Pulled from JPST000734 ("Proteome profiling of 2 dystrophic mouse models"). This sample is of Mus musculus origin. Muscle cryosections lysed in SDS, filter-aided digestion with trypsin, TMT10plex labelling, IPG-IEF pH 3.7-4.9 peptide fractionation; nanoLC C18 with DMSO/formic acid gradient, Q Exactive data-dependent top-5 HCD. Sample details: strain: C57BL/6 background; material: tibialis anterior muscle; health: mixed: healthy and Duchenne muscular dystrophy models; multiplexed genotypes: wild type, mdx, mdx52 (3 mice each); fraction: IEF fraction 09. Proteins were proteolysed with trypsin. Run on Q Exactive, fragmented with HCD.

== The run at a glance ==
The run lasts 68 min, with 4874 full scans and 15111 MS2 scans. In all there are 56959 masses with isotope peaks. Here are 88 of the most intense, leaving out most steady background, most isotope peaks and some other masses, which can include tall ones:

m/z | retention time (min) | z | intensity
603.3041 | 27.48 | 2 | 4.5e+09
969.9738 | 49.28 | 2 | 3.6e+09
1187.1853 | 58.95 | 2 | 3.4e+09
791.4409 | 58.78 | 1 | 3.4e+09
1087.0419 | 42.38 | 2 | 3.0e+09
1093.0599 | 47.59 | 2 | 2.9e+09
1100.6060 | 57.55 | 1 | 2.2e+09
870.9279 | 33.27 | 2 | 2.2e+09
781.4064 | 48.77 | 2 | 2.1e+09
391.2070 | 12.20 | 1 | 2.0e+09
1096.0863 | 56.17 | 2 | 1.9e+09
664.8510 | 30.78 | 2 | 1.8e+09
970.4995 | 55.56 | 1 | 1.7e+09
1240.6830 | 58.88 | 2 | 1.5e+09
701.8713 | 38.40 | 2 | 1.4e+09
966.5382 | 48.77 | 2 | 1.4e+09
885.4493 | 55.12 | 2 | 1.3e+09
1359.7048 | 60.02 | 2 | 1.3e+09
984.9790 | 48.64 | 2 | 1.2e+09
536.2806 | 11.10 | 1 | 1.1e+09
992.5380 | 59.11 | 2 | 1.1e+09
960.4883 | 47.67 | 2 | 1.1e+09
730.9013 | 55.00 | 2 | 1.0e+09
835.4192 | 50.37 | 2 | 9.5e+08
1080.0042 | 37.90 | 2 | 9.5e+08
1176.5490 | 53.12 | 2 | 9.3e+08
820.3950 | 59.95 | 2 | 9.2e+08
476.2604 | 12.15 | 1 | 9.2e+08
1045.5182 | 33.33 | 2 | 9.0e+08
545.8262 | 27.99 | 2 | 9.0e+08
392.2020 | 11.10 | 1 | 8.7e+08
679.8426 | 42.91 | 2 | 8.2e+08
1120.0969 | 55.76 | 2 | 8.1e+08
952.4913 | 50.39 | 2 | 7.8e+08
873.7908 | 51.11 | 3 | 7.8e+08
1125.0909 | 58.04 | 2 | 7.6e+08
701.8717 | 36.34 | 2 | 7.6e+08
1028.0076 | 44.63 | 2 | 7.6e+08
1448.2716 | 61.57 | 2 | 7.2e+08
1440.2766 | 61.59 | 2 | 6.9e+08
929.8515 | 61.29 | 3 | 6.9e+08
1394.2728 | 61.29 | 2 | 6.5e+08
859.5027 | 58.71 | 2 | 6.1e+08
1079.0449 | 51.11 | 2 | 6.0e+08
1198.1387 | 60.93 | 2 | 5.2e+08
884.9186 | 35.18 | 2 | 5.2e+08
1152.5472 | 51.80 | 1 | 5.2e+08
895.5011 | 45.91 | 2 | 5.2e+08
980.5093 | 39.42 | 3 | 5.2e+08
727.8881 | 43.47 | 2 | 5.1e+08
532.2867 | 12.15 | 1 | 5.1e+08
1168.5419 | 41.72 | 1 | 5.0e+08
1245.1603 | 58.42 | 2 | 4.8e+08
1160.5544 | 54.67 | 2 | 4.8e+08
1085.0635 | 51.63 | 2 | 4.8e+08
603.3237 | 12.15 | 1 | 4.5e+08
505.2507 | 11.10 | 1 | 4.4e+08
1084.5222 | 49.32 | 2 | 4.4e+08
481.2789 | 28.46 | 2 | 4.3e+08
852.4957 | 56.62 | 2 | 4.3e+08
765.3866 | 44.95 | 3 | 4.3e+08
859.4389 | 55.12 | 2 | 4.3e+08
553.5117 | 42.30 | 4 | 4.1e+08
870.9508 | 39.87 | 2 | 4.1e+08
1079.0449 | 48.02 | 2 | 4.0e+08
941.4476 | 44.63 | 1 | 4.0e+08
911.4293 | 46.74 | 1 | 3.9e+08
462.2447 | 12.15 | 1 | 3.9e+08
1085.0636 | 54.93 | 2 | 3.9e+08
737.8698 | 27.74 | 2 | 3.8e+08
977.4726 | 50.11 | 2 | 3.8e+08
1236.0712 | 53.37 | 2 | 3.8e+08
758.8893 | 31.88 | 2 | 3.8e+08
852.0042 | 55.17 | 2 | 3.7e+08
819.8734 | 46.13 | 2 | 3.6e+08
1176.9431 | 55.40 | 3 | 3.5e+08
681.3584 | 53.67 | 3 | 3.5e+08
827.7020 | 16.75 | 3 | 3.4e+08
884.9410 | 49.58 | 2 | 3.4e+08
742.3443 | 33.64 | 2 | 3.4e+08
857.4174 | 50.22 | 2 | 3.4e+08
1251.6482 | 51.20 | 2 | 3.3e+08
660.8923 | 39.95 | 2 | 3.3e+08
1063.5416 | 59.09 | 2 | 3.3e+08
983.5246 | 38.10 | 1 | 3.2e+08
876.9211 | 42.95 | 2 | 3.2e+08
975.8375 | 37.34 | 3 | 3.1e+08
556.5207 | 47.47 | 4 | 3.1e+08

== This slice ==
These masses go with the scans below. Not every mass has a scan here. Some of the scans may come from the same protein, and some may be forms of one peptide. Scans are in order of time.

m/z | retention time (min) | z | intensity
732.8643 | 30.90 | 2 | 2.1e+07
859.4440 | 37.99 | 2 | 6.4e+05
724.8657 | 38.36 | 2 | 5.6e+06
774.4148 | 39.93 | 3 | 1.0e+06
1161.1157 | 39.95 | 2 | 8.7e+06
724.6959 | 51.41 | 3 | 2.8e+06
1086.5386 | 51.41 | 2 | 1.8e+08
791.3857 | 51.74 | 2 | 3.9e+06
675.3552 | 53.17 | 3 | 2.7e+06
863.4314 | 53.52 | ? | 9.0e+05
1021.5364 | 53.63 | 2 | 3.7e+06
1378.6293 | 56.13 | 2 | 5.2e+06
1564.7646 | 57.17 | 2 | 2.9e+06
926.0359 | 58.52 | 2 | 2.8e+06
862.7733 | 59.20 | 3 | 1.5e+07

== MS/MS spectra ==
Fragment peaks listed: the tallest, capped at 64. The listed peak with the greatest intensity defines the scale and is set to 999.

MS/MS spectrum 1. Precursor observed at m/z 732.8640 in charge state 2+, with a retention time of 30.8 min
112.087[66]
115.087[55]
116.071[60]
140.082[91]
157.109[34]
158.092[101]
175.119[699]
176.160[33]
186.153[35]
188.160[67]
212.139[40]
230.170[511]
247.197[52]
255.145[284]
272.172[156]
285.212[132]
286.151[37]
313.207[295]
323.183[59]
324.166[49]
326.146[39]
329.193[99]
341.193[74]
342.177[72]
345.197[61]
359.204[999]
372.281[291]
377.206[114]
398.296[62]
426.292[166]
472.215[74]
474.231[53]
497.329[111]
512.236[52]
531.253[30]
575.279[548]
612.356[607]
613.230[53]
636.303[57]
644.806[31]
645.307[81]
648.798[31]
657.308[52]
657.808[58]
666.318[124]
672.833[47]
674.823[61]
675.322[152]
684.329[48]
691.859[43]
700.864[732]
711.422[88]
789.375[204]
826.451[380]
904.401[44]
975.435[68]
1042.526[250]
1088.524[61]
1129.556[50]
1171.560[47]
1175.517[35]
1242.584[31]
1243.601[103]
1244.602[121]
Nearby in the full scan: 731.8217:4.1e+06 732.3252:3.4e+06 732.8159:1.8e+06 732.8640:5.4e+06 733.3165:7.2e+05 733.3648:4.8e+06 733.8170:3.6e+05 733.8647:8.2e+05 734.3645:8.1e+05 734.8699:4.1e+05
Assigned peaks:
175.119	y1 +R
272.172	y2 +P
359.204	y3 +S
474.231	y4 +D
575.279	y5 +T
789.375	y7 +VD
904.401	y8 +D
975.435	y9 +A
1088.524	y10 +I
377.206	b1 +(tmt)-M(ox)
157.109	y1-H2O
158.092	y1-NH3
255.145	y2-NH3
341.193	y3-H2O
342.177	y3-NH3
426.292	b2-CH4SO
497.329	b3-CH4SO
612.356	b4-CH4SO
711.422	b5-CH4SO
826.451	b6-CH4SO
1042.526	b8-CH4SO
1129.556	b9-CH4SO
700.864	parent-CH4SO 2+
112.087	imm R-NH3
230.170	whole tag
Proposed sequence: (tmt)-M(ox)IADVDTDSPR (0.99)
Source protein: Apoptosis regulator BAX (Bax, Q07813)

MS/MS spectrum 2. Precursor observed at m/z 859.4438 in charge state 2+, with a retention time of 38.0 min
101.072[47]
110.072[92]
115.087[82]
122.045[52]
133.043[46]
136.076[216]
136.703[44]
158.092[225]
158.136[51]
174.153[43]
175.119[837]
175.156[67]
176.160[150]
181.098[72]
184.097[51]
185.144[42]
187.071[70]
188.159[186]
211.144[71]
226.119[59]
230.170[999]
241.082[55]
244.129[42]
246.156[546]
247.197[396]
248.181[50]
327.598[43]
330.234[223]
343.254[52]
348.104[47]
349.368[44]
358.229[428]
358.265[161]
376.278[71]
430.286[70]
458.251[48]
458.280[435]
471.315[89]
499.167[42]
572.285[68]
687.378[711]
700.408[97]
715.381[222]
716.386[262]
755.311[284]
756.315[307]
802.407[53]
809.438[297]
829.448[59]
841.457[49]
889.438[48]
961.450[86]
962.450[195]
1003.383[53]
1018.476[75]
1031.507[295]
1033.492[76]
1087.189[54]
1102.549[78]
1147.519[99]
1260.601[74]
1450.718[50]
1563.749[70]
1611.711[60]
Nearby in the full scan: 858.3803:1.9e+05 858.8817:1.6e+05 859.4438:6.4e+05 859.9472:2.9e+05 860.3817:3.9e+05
Assigned peaks:
175.119	y1 +R
246.156	y2 +A
687.378	y6
802.407	y7 +D
889.438	y8 +S
1018.476	y9 +E
1147.519	y10 +E
1260.601	y11 +L
458.280	b1 +(tmt)-K(succ)
700.408	b3 +LE
829.448	b4 +E
1031.507	b6 +SD
1102.549	b7 +A
158.092	y1-NH3
430.286	a1
101.072	imm Q
230.170	whole tag
Proposed sequence: (tmt)-K(succ)LEESDALQEAR (0.90)
Source protein: Mitochondrial import inner membrane translocase subunit TIM44 (Timm44, O35857)

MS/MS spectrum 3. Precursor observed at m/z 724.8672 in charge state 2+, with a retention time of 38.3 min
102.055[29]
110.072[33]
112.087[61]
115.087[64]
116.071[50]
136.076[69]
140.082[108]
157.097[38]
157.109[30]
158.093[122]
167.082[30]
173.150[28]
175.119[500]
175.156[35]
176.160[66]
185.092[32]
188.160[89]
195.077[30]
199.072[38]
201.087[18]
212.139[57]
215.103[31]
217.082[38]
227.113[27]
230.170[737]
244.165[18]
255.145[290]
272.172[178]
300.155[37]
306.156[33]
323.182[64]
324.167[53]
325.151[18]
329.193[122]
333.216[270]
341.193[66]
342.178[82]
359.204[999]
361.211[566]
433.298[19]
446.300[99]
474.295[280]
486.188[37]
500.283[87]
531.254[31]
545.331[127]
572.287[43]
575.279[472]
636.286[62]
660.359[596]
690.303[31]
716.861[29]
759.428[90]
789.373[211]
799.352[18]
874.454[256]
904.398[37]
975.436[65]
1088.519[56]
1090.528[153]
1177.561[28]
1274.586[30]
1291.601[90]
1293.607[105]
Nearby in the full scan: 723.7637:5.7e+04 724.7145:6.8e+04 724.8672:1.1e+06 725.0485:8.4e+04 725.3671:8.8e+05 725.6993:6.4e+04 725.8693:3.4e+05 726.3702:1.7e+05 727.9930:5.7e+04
Relative to scan 1, the neutral mass is about 15.99 Da lighter. The peaks in common include scan 1's y1, y2, y3, y5, y7, y8, y9 and y10. Shifted by that mass: that scan's b1 to 361.211.
Assigned peaks:
175.119	y1 +R
272.172	y2 +P
359.204	y3 +S
575.279	y5 +TD
690.303	y6 +D
789.373	y7 +V
904.398	y8 +D
975.436	y9 +A
1088.519	y10 +I
361.211	b1 +(tmt)-M
474.295	b2 +I
545.331	b3 +A
660.359	b4 +D
759.428	b5 +V
874.454	b6 +D
1090.528	b8 +TD
1177.561	b9 +S
157.109	y1-H2O
158.093	y1-NH3
255.145	y2-NH3
341.193	y3-H2O
342.178	y3-NH3
333.216	a1
446.300	a2
157.097	internal SP-CO
167.082	internal SP-H2O
185.092	internal SP
199.072	internal DT-H2O
215.103	internal DV
217.082	internal DT
300.155	internal IAD
112.087	imm R-NH3
230.170	whole tag
Proposed sequence: (tmt)-MIADVDTDSPR (0.99)
Source protein: Apoptosis regulator BAX (Bax, Q07813)

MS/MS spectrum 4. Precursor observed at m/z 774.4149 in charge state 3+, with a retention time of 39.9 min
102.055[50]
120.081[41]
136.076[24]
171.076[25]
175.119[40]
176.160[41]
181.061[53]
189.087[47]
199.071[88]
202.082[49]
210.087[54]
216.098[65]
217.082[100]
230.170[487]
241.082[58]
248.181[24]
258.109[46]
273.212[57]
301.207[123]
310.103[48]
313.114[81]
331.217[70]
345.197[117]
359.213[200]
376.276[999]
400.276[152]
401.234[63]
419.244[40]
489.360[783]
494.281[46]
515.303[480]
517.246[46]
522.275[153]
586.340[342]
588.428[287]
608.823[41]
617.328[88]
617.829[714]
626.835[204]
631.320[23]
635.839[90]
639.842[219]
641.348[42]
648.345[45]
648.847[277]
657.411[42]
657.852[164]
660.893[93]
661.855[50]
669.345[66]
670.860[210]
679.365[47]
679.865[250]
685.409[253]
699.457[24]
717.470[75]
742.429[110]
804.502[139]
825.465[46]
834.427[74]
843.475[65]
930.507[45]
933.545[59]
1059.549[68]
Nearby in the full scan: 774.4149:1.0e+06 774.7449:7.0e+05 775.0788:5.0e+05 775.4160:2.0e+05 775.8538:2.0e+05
Assigned peaks:
376.276	y1 +K(tmt)
489.360	y2 +I
588.428	y3 +V
717.470	y4 +E
804.502	y5 +S
933.545	y6 +E
301.207	b1 +(tmt)-A
400.276	b2 +V
515.303	b3 +N(deam)
586.340	b4 +A
685.409	b5 +V
742.429	b6 +G
843.475	b7 +T
930.507	b8 +S
1059.549	b9 +E
699.457	y4-H2O
825.465	b7-H2O
273.212	a1
657.411	a5
171.076	internal TS-H2O
189.087	internal TS
199.071	internal SE-H2O
202.082	internal NS
216.098	internal SQ
217.082	internal SE
258.109	internal QE
102.055	imm E
230.170	whole tag
Proposed sequence: (tmt)-AVN(deam)AVGTSENSQESEVIK(tmt) (0.99)
Source protein: Myomesin 2 (Myom2, Q14BI5)

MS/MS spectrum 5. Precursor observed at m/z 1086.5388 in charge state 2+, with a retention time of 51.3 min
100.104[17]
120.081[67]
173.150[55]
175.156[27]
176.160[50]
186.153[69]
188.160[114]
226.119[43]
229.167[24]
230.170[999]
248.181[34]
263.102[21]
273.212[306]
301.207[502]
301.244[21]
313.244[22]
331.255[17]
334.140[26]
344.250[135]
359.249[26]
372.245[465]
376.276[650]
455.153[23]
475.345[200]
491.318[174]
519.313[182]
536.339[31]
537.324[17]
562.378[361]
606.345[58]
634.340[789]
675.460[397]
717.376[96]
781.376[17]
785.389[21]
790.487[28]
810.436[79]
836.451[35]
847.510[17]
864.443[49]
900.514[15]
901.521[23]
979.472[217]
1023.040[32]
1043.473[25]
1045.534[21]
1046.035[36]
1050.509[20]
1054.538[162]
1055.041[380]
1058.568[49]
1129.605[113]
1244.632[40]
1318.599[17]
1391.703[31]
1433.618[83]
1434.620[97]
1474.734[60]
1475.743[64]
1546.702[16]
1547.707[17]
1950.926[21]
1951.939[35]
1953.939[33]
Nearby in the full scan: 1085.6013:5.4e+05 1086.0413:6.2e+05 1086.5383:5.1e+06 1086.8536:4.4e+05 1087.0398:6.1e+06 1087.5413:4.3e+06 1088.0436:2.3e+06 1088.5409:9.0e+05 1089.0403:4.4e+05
Assigned peaks:
376.276	y1 +K(tmt)
475.345	y2 +V
562.378	y3 +S
675.460	y4 +I
790.487	y5 +D
847.510	y6 +G
1058.568	y9 +D(-h2o)GG
1129.605	y10 +A
1244.632	y11 +D
1391.703	y12 +F
301.207	b1 +(tmt)-A
372.245	b2 +A
519.313	b3 +F
634.340	b4 +D
781.376	b5 +M(ox)
1043.473	b7 +FD
359.249	y1-NH3
1474.734	y13-CH4SO
717.376	b5-CH4SO
864.443	b6-CH4SO
979.472	b7-CH4SO
1050.509	b8-CH4SO
1318.599	b12-CH4SO
1433.618	b13-CH4SO
1546.702	b14-CH4SO
273.212	a1
344.250	a2
491.318	a3
606.345	a4
1054.538	parent-CH4SO 2+
263.102	internal FD
334.140	internal AFD
120.081	imm F
230.170	whole tag
1055.041	parent-CH4SO 2+ iso1
1434.620	b13-CH4SO iso1
1475.743	y13-CH4SO iso1
1547.707	b14-CH4SO iso1
Proposed sequence: (tmt)-AAFDM(ox)FDAD(-h2o)GGGDISVK(tmt) (0.85)
Source protein: Troponin C, skeletal muscle (Tnnc2, P20801)

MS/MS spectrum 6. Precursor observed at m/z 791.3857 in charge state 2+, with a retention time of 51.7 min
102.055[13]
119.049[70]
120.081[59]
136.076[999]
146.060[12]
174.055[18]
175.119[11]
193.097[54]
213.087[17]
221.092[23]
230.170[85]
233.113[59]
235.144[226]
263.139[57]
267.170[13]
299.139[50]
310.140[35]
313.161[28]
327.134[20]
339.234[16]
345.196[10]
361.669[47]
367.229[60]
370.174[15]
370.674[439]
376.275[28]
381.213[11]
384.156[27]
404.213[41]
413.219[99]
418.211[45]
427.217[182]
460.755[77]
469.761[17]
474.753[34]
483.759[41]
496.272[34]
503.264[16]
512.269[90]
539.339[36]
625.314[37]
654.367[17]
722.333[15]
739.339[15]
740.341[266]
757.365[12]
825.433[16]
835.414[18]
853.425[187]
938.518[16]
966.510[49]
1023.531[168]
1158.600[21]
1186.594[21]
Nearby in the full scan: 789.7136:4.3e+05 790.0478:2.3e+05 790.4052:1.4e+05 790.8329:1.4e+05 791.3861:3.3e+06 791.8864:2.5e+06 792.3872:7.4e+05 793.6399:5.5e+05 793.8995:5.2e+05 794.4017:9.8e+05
Assigned peaks:
233.113	y2 +VD
367.229	b1 +(tmt)-H
496.272	b2 +E
625.314	b3 +E
740.341	b4 +D
853.425	b5 +L
427.217	b5 2+
966.510	b6 +L
483.759	b6 2+
1023.531	b7 +G
512.269	b7 2+
1186.594	b8 +Y
722.333	b4-H2O
835.414	b5-H2O
418.211	b5-H2O 2+
474.753	b6-H2O 2+
503.264	b7-H2O 2+
339.234	a1
825.433	a5
938.518	a6
1158.600	a8
193.097	internal GY-CO
221.092	internal GY
235.144	internal YV-CO
263.139	internal YV
299.139	internal YY-CO
327.134	internal YY
384.156	internal GYY
102.055	imm E
136.076	imm Y
230.170	whole tag
Proposed sequence: (tmt)-HEEDLLGYYVD (0.99)
Source protein: Myomesin 2 (Myom2, Q14BI5)

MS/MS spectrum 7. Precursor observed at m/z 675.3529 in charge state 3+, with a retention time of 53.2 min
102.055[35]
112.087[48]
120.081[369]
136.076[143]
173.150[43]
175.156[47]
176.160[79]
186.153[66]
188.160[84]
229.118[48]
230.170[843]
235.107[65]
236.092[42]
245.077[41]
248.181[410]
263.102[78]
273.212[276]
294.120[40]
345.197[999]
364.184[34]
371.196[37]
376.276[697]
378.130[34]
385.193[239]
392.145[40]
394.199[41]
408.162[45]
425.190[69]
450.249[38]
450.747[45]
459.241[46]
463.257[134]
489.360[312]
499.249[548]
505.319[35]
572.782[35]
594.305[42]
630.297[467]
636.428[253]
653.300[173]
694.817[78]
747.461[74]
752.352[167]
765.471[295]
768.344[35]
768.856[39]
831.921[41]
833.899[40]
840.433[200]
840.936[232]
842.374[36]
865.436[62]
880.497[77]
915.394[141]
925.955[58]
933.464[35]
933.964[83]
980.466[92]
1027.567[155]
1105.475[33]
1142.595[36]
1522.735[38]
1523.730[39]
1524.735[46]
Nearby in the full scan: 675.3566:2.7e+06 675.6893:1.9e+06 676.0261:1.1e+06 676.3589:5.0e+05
Assigned peaks:
376.276	y1 +K(tmt)
489.360	y2 +L
636.428	y3 +F
765.471	y4 +E
880.497	y5 +D
1027.567	y6 +F
1142.595	y7 +D
385.193	b5 2+
499.249	b7 2+ +ID
572.782	b8 2+ +F
630.297	b9 2+ +D
694.817	b10 2+ +E
747.461	y4-H2O
831.921	y12-H2O 2+
752.352	b5-NH3
865.436	b6-NH3
980.466	b7-NH3
229.118	internal ID
235.107	internal DF-CO
245.077	internal DE
263.102	internal DF
378.130	internal DFD
392.145	internal FDE
102.055	imm E
112.087	imm R-NH3
120.081	imm F
230.170	whole tag
Proposed sequence: (tmt)-NN(-nh3)DGRIDFDEFLK(tmt) (0.45); alternatively (tmt)-N(-nh3)NDGRIDFDEFLK(tmt) (0.25)
Source protein: Troponin C, skeletal muscle (Tnnc2, P20801), if the peptide is right

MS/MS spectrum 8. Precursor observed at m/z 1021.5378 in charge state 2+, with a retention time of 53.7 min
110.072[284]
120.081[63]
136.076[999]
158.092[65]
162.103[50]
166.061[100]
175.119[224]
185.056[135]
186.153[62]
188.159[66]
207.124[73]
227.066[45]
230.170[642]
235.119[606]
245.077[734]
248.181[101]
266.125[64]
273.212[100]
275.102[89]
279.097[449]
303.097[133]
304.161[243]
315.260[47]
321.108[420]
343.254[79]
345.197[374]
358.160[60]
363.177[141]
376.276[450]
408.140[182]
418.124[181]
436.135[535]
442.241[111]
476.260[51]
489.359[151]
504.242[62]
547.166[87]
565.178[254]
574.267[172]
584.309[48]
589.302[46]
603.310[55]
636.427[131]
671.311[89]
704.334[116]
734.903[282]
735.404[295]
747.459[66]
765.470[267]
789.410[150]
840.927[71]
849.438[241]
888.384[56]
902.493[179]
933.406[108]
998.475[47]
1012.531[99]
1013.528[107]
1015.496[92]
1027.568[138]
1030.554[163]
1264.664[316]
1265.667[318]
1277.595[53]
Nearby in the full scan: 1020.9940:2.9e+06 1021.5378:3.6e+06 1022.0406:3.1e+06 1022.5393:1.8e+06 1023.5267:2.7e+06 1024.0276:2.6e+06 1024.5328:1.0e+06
Assigned peaks:
376.276	y1 +K(tmt)
489.359	y2 +L
636.427	y3 +F
765.470	y4 +E
1027.568	y6 +FD
734.903	y10 2+
849.438	y12 2+ +ND
345.197	b1 +(tmt)-N(deam)
574.267	b3 +ND
1015.496	b7
1277.595	b9 +FD
747.459	y4-H2O
840.927	y12-NH3 2+
998.475	b7-NH3
1012.531	parent-H2O 2+
442.241	internal DGRI
120.081	imm F
230.170	whole tag
735.404	y10 2+ iso1
Proposed sequence: (tmt)-N(deam)NDGRIDFDEFLK(tmt) (0.99)
Source protein: Troponin C, skeletal muscle (Tnnc2, P20801)

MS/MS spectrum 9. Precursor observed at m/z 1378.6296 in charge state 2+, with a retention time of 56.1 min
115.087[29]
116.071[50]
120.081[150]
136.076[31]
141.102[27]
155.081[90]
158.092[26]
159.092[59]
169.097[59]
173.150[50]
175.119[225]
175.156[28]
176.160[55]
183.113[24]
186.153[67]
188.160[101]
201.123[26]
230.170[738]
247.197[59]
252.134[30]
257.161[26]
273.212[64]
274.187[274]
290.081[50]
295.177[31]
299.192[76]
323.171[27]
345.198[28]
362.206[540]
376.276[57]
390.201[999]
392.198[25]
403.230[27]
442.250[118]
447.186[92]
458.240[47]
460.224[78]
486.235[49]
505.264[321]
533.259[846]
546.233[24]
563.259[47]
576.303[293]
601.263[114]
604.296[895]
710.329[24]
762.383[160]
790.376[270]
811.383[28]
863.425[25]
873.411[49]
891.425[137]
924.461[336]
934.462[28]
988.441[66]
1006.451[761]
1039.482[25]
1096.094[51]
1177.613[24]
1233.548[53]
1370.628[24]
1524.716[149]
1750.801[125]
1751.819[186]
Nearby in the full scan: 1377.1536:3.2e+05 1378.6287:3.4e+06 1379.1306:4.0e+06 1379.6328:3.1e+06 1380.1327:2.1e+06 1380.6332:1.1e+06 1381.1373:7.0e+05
Assigned peaks:
175.119	y1 +R
274.187	y2 +V
403.230	y3 +E
563.259	y4 +C(cam)
710.329	y5 +F
811.383	y6 +T
924.461	y7 +L
1039.482	y8 +D
1524.716	y13
1750.801	y15 +PE
390.201	b1 +(tmt)-C(cam)
533.259	b2 +E(me)
604.296	b3 +A
790.376	b4 +W
891.425	b5 +T
1006.451	b6 +D
158.092	y1-NH3
257.161	y2-NH3
546.233	y4-NH3
873.411	b5-H2O
988.441	b6-H2O
362.206	a1
505.264	a2
576.303	a3
762.383	a4
863.425	a5
141.102	internal PA-CO
155.081	internal PG
169.097	internal PA
252.134	internal PGP
290.081	internal C(cam)E
323.171	internal PGPA
447.186	internal PAYD
486.235	internal PGPAY
601.263	internal PGPAYD
120.081	imm F
136.076	imm Y
159.092	imm W
230.170	whole tag
1751.819	y15 iso1
Proposed sequence: (tmt)-C(cam)E(me)AWTDPEPGPAYDLTFC(cam)EVR (0.90)
Source protein: Myomesin 2 (Myom2, Q14BI5)

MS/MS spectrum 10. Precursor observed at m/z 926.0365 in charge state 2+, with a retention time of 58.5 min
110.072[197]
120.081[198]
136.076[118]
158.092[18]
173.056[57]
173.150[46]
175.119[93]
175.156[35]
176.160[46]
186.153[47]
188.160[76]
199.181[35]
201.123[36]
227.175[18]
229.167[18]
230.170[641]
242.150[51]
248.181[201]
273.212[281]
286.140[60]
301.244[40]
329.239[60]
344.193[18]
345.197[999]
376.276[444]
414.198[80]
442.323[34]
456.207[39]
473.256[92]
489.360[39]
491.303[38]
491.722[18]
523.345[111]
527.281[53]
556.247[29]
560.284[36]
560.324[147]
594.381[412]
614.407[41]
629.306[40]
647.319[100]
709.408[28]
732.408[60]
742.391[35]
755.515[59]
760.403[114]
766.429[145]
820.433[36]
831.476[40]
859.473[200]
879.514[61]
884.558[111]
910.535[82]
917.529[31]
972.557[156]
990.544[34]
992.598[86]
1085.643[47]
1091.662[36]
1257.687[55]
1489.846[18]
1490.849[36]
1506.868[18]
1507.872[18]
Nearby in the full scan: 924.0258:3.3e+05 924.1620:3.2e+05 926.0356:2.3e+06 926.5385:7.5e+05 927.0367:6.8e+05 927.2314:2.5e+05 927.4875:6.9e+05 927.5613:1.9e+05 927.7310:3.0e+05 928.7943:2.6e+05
Assigned peaks:
376.276	y1 +K(tmt)
523.345	y2 +F
594.381	y3 +A
709.408	y4 +D
766.429	y5 +G
879.514	y6 +I
992.598	y7 +L
1091.662	y8 +V
1506.868	y12
345.197	b1 +(tmt)-N(deam)
473.256	b2 +Q
560.284	b3 +S
647.319	b4 +S
760.403	b5 +L
859.473	b6 +V
972.557	b7 +L
1085.643	b8 +I
1257.687	b10 +GD
1489.846	y12-NH3
629.306	b4-H2O
742.391	b5-H2O
732.408	a5
831.476	a6
917.529	parent-NH3 2+
173.056	internal GD
199.181	internal LI-CO
201.123	internal SL
227.175	internal LI
286.140	internal IGD
120.081	imm F
230.170	whole tag
1507.872	y12 iso1
Proposed sequence: (tmt)-N(deam)QSSLVLIGDAFK(tmt) (0.99)
Source protein: Myomesin 2 (Myom2, Q14BI5)

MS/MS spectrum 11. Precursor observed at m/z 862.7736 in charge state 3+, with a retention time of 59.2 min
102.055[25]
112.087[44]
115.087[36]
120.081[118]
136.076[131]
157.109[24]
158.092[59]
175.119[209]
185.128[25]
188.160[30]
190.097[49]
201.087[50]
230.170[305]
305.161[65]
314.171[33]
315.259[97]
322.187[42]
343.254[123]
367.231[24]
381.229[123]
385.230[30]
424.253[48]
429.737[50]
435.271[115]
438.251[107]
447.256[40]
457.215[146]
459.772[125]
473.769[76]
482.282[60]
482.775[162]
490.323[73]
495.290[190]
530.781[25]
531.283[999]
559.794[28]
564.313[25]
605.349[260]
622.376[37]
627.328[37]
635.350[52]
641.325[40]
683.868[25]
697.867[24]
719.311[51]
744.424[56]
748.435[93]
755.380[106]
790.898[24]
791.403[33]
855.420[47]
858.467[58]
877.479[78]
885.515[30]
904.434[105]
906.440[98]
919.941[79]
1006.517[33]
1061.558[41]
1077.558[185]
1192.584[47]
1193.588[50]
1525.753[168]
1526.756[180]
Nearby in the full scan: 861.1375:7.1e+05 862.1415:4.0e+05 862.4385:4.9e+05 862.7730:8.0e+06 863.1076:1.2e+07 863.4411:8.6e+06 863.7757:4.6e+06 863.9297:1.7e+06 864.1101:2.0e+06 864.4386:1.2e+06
Assigned peaks:
175.119	y1 +R
322.187	y2 +F
435.271	y3 +I
564.313	y4 +E
635.350	y5 +A
748.435	y6 +L
877.479	y7 +E
1006.517	y8 +E
1077.558	y9 +A
1192.584	y10 +D
1525.753	y13 +GYI
343.254	b1 +(tmt)-I
490.323	b2 +F
605.349	b3 +D
381.229	b4 2+ +R
438.251	b5 2+ +N
473.769	b6 2+ +A
1061.558	b7 +D
531.283	b7 2+
559.794	b8 2+ +G
641.325	b9 2+ +Y
697.867	b10 2+ +I
755.380	b11 2+ +D
790.898	b12 2+ +A
855.420	b13 2+ +E
919.941	b14 2+ +E
157.109	y1-H2O
158.092	y1-NH3
305.161	y2-NH3
904.434	y16-H2O 2+
744.424	b4-NH3
858.467	b5-NH3
429.737	b5-NH3 2+
315.259	a1
185.128	internal LA
201.087	internal AE
314.171	internal ELA
457.215	internal DRNA
102.055	imm E
112.087	imm R-NH3
120.081	imm F
136.076	imm Y
230.170	whole tag
791.403	b12 2+ iso1
1193.588	y10 iso1
1526.756	y13 iso1
Proposed sequence: (tmt)-IFDRNADGYIDAEELAEIFR (0.99)
Source protein: Troponin C, skeletal muscle (Tnnc2, P20801)

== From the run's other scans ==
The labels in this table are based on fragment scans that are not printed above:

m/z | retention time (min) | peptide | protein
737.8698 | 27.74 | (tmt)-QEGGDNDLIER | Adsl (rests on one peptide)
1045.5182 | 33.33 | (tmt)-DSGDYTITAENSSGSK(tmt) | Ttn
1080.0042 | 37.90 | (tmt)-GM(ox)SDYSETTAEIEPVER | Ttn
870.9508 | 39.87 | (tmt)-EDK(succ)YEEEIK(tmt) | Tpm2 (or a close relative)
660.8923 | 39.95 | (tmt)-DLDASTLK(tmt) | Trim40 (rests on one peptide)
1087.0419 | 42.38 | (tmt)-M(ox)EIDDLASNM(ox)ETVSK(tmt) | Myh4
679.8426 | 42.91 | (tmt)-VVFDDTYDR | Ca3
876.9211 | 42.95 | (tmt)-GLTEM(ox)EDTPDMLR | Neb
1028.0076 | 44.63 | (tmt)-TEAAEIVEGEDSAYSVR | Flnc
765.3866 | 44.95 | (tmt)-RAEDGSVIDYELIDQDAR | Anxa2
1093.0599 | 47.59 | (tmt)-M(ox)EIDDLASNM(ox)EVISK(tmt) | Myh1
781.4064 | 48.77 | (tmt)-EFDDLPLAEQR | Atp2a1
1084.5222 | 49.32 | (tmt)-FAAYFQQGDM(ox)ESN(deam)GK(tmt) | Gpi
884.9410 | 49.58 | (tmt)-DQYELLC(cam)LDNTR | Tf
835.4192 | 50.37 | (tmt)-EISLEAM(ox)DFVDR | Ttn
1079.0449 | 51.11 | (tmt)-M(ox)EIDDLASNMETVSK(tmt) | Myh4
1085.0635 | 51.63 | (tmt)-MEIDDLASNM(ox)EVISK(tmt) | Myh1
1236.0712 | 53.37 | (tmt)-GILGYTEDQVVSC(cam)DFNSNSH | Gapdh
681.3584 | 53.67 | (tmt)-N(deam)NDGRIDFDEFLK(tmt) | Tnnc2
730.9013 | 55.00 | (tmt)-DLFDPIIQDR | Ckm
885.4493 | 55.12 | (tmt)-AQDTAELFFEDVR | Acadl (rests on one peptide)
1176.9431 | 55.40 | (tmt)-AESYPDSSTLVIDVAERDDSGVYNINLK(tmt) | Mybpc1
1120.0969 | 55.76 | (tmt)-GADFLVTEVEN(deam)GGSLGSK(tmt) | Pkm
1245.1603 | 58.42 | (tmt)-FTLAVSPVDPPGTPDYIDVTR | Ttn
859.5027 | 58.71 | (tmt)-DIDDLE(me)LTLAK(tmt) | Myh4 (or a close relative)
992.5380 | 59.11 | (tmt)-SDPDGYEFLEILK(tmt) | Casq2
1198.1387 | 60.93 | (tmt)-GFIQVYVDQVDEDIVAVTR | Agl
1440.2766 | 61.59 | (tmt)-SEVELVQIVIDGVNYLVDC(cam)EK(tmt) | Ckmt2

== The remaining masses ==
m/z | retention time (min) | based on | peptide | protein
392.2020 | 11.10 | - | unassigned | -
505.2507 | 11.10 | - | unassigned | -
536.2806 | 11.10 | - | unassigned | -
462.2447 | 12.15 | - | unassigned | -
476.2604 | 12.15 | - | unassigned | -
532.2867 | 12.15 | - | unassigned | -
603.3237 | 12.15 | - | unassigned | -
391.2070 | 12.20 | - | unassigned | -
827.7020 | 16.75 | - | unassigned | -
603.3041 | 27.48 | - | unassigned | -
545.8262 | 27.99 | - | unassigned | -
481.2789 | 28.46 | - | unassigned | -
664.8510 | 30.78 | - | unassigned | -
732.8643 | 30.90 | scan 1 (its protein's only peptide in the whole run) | (tmt)-M(ox)IADVDTDSPR | Bax (rests on one peptide)
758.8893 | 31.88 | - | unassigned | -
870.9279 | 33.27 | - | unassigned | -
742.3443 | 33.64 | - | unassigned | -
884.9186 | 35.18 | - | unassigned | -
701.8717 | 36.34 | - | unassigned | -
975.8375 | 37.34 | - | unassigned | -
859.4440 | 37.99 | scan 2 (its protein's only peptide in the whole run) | (tmt)-K(succ)LEESDALQEAR | Timm44 (rests on one peptide)
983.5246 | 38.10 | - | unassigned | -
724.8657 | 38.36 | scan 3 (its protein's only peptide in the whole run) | (tmt)-MIADVDTDSPR | Bax (rests on one peptide)
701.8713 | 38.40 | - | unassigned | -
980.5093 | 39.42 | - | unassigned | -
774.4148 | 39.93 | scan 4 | (tmt)-AVN(deam)AVGTSENSQESEVIK(tmt) | Myom2
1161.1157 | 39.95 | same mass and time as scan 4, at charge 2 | (tmt)-AVN(deam)AVGTSENSQESEVIK(tmt) | Myom2
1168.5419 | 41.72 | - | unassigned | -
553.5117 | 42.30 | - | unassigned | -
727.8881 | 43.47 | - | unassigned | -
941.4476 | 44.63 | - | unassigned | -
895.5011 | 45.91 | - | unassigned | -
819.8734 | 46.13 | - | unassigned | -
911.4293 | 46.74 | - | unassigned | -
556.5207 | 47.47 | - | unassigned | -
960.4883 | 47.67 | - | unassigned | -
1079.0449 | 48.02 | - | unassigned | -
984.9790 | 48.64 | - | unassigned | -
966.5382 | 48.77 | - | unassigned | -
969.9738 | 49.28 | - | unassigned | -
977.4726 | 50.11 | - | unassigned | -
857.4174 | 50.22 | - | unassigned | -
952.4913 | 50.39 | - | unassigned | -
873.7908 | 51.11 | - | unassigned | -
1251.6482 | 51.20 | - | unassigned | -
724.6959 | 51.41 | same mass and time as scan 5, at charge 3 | (tmt)-AAFDM(ox)FDAD(-h2o)GGGDISVK(tmt) | Tnnc2
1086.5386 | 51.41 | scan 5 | (tmt)-AAFDM(ox)FDAD(-h2o)GGGDISVK(tmt) | Tnnc2
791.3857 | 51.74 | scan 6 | (tmt)-HEEDLLGYYVD | Myom2
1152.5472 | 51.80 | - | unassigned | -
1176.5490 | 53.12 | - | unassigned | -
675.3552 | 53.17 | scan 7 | (tmt)-NN(-nh3)DGRIDFDEFLK(tmt) (only a guess) | Tnnc2, if the peptide is right
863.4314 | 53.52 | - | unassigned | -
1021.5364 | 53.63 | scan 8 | (tmt)-N(deam)NDGRIDFDEFLK(tmt) | Tnnc2
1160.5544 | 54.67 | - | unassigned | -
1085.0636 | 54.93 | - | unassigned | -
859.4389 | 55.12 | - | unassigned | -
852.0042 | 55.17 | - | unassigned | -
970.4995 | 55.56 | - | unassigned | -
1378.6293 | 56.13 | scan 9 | (tmt)-C(cam)E(me)AWTDPEPGPAYDLTFC(cam)EVR | Myom2
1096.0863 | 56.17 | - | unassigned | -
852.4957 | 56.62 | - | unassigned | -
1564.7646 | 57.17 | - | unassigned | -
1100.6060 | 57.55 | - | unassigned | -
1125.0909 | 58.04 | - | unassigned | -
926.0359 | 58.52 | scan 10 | (tmt)-N(deam)QSSLVLIGDAFK(tmt) | Myom2
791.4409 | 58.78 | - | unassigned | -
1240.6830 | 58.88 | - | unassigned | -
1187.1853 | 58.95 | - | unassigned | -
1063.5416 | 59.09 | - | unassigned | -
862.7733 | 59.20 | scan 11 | (tmt)-IFDRNADGYIDAEELAEIFR | Tnnc2
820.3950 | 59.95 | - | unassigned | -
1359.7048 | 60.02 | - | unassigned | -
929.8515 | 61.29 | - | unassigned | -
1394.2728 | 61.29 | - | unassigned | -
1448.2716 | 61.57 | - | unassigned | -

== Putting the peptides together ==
- Scans 4, 6, 9 and 10: 4 peptides of Myomesin 2 (Myom2, Q14BI5). These scans cover residues 637-647, 686-703, 805-825 and 1099-1111 of its 1463 residues.
- Scans 5, 8 and 11: 3 peptides of Troponin C, skeletal muscle (Tnnc2, P20801). These scans cover residues 22-38, 102-121 and 142-154 of its 160 residues. Scan 7 may belong here too.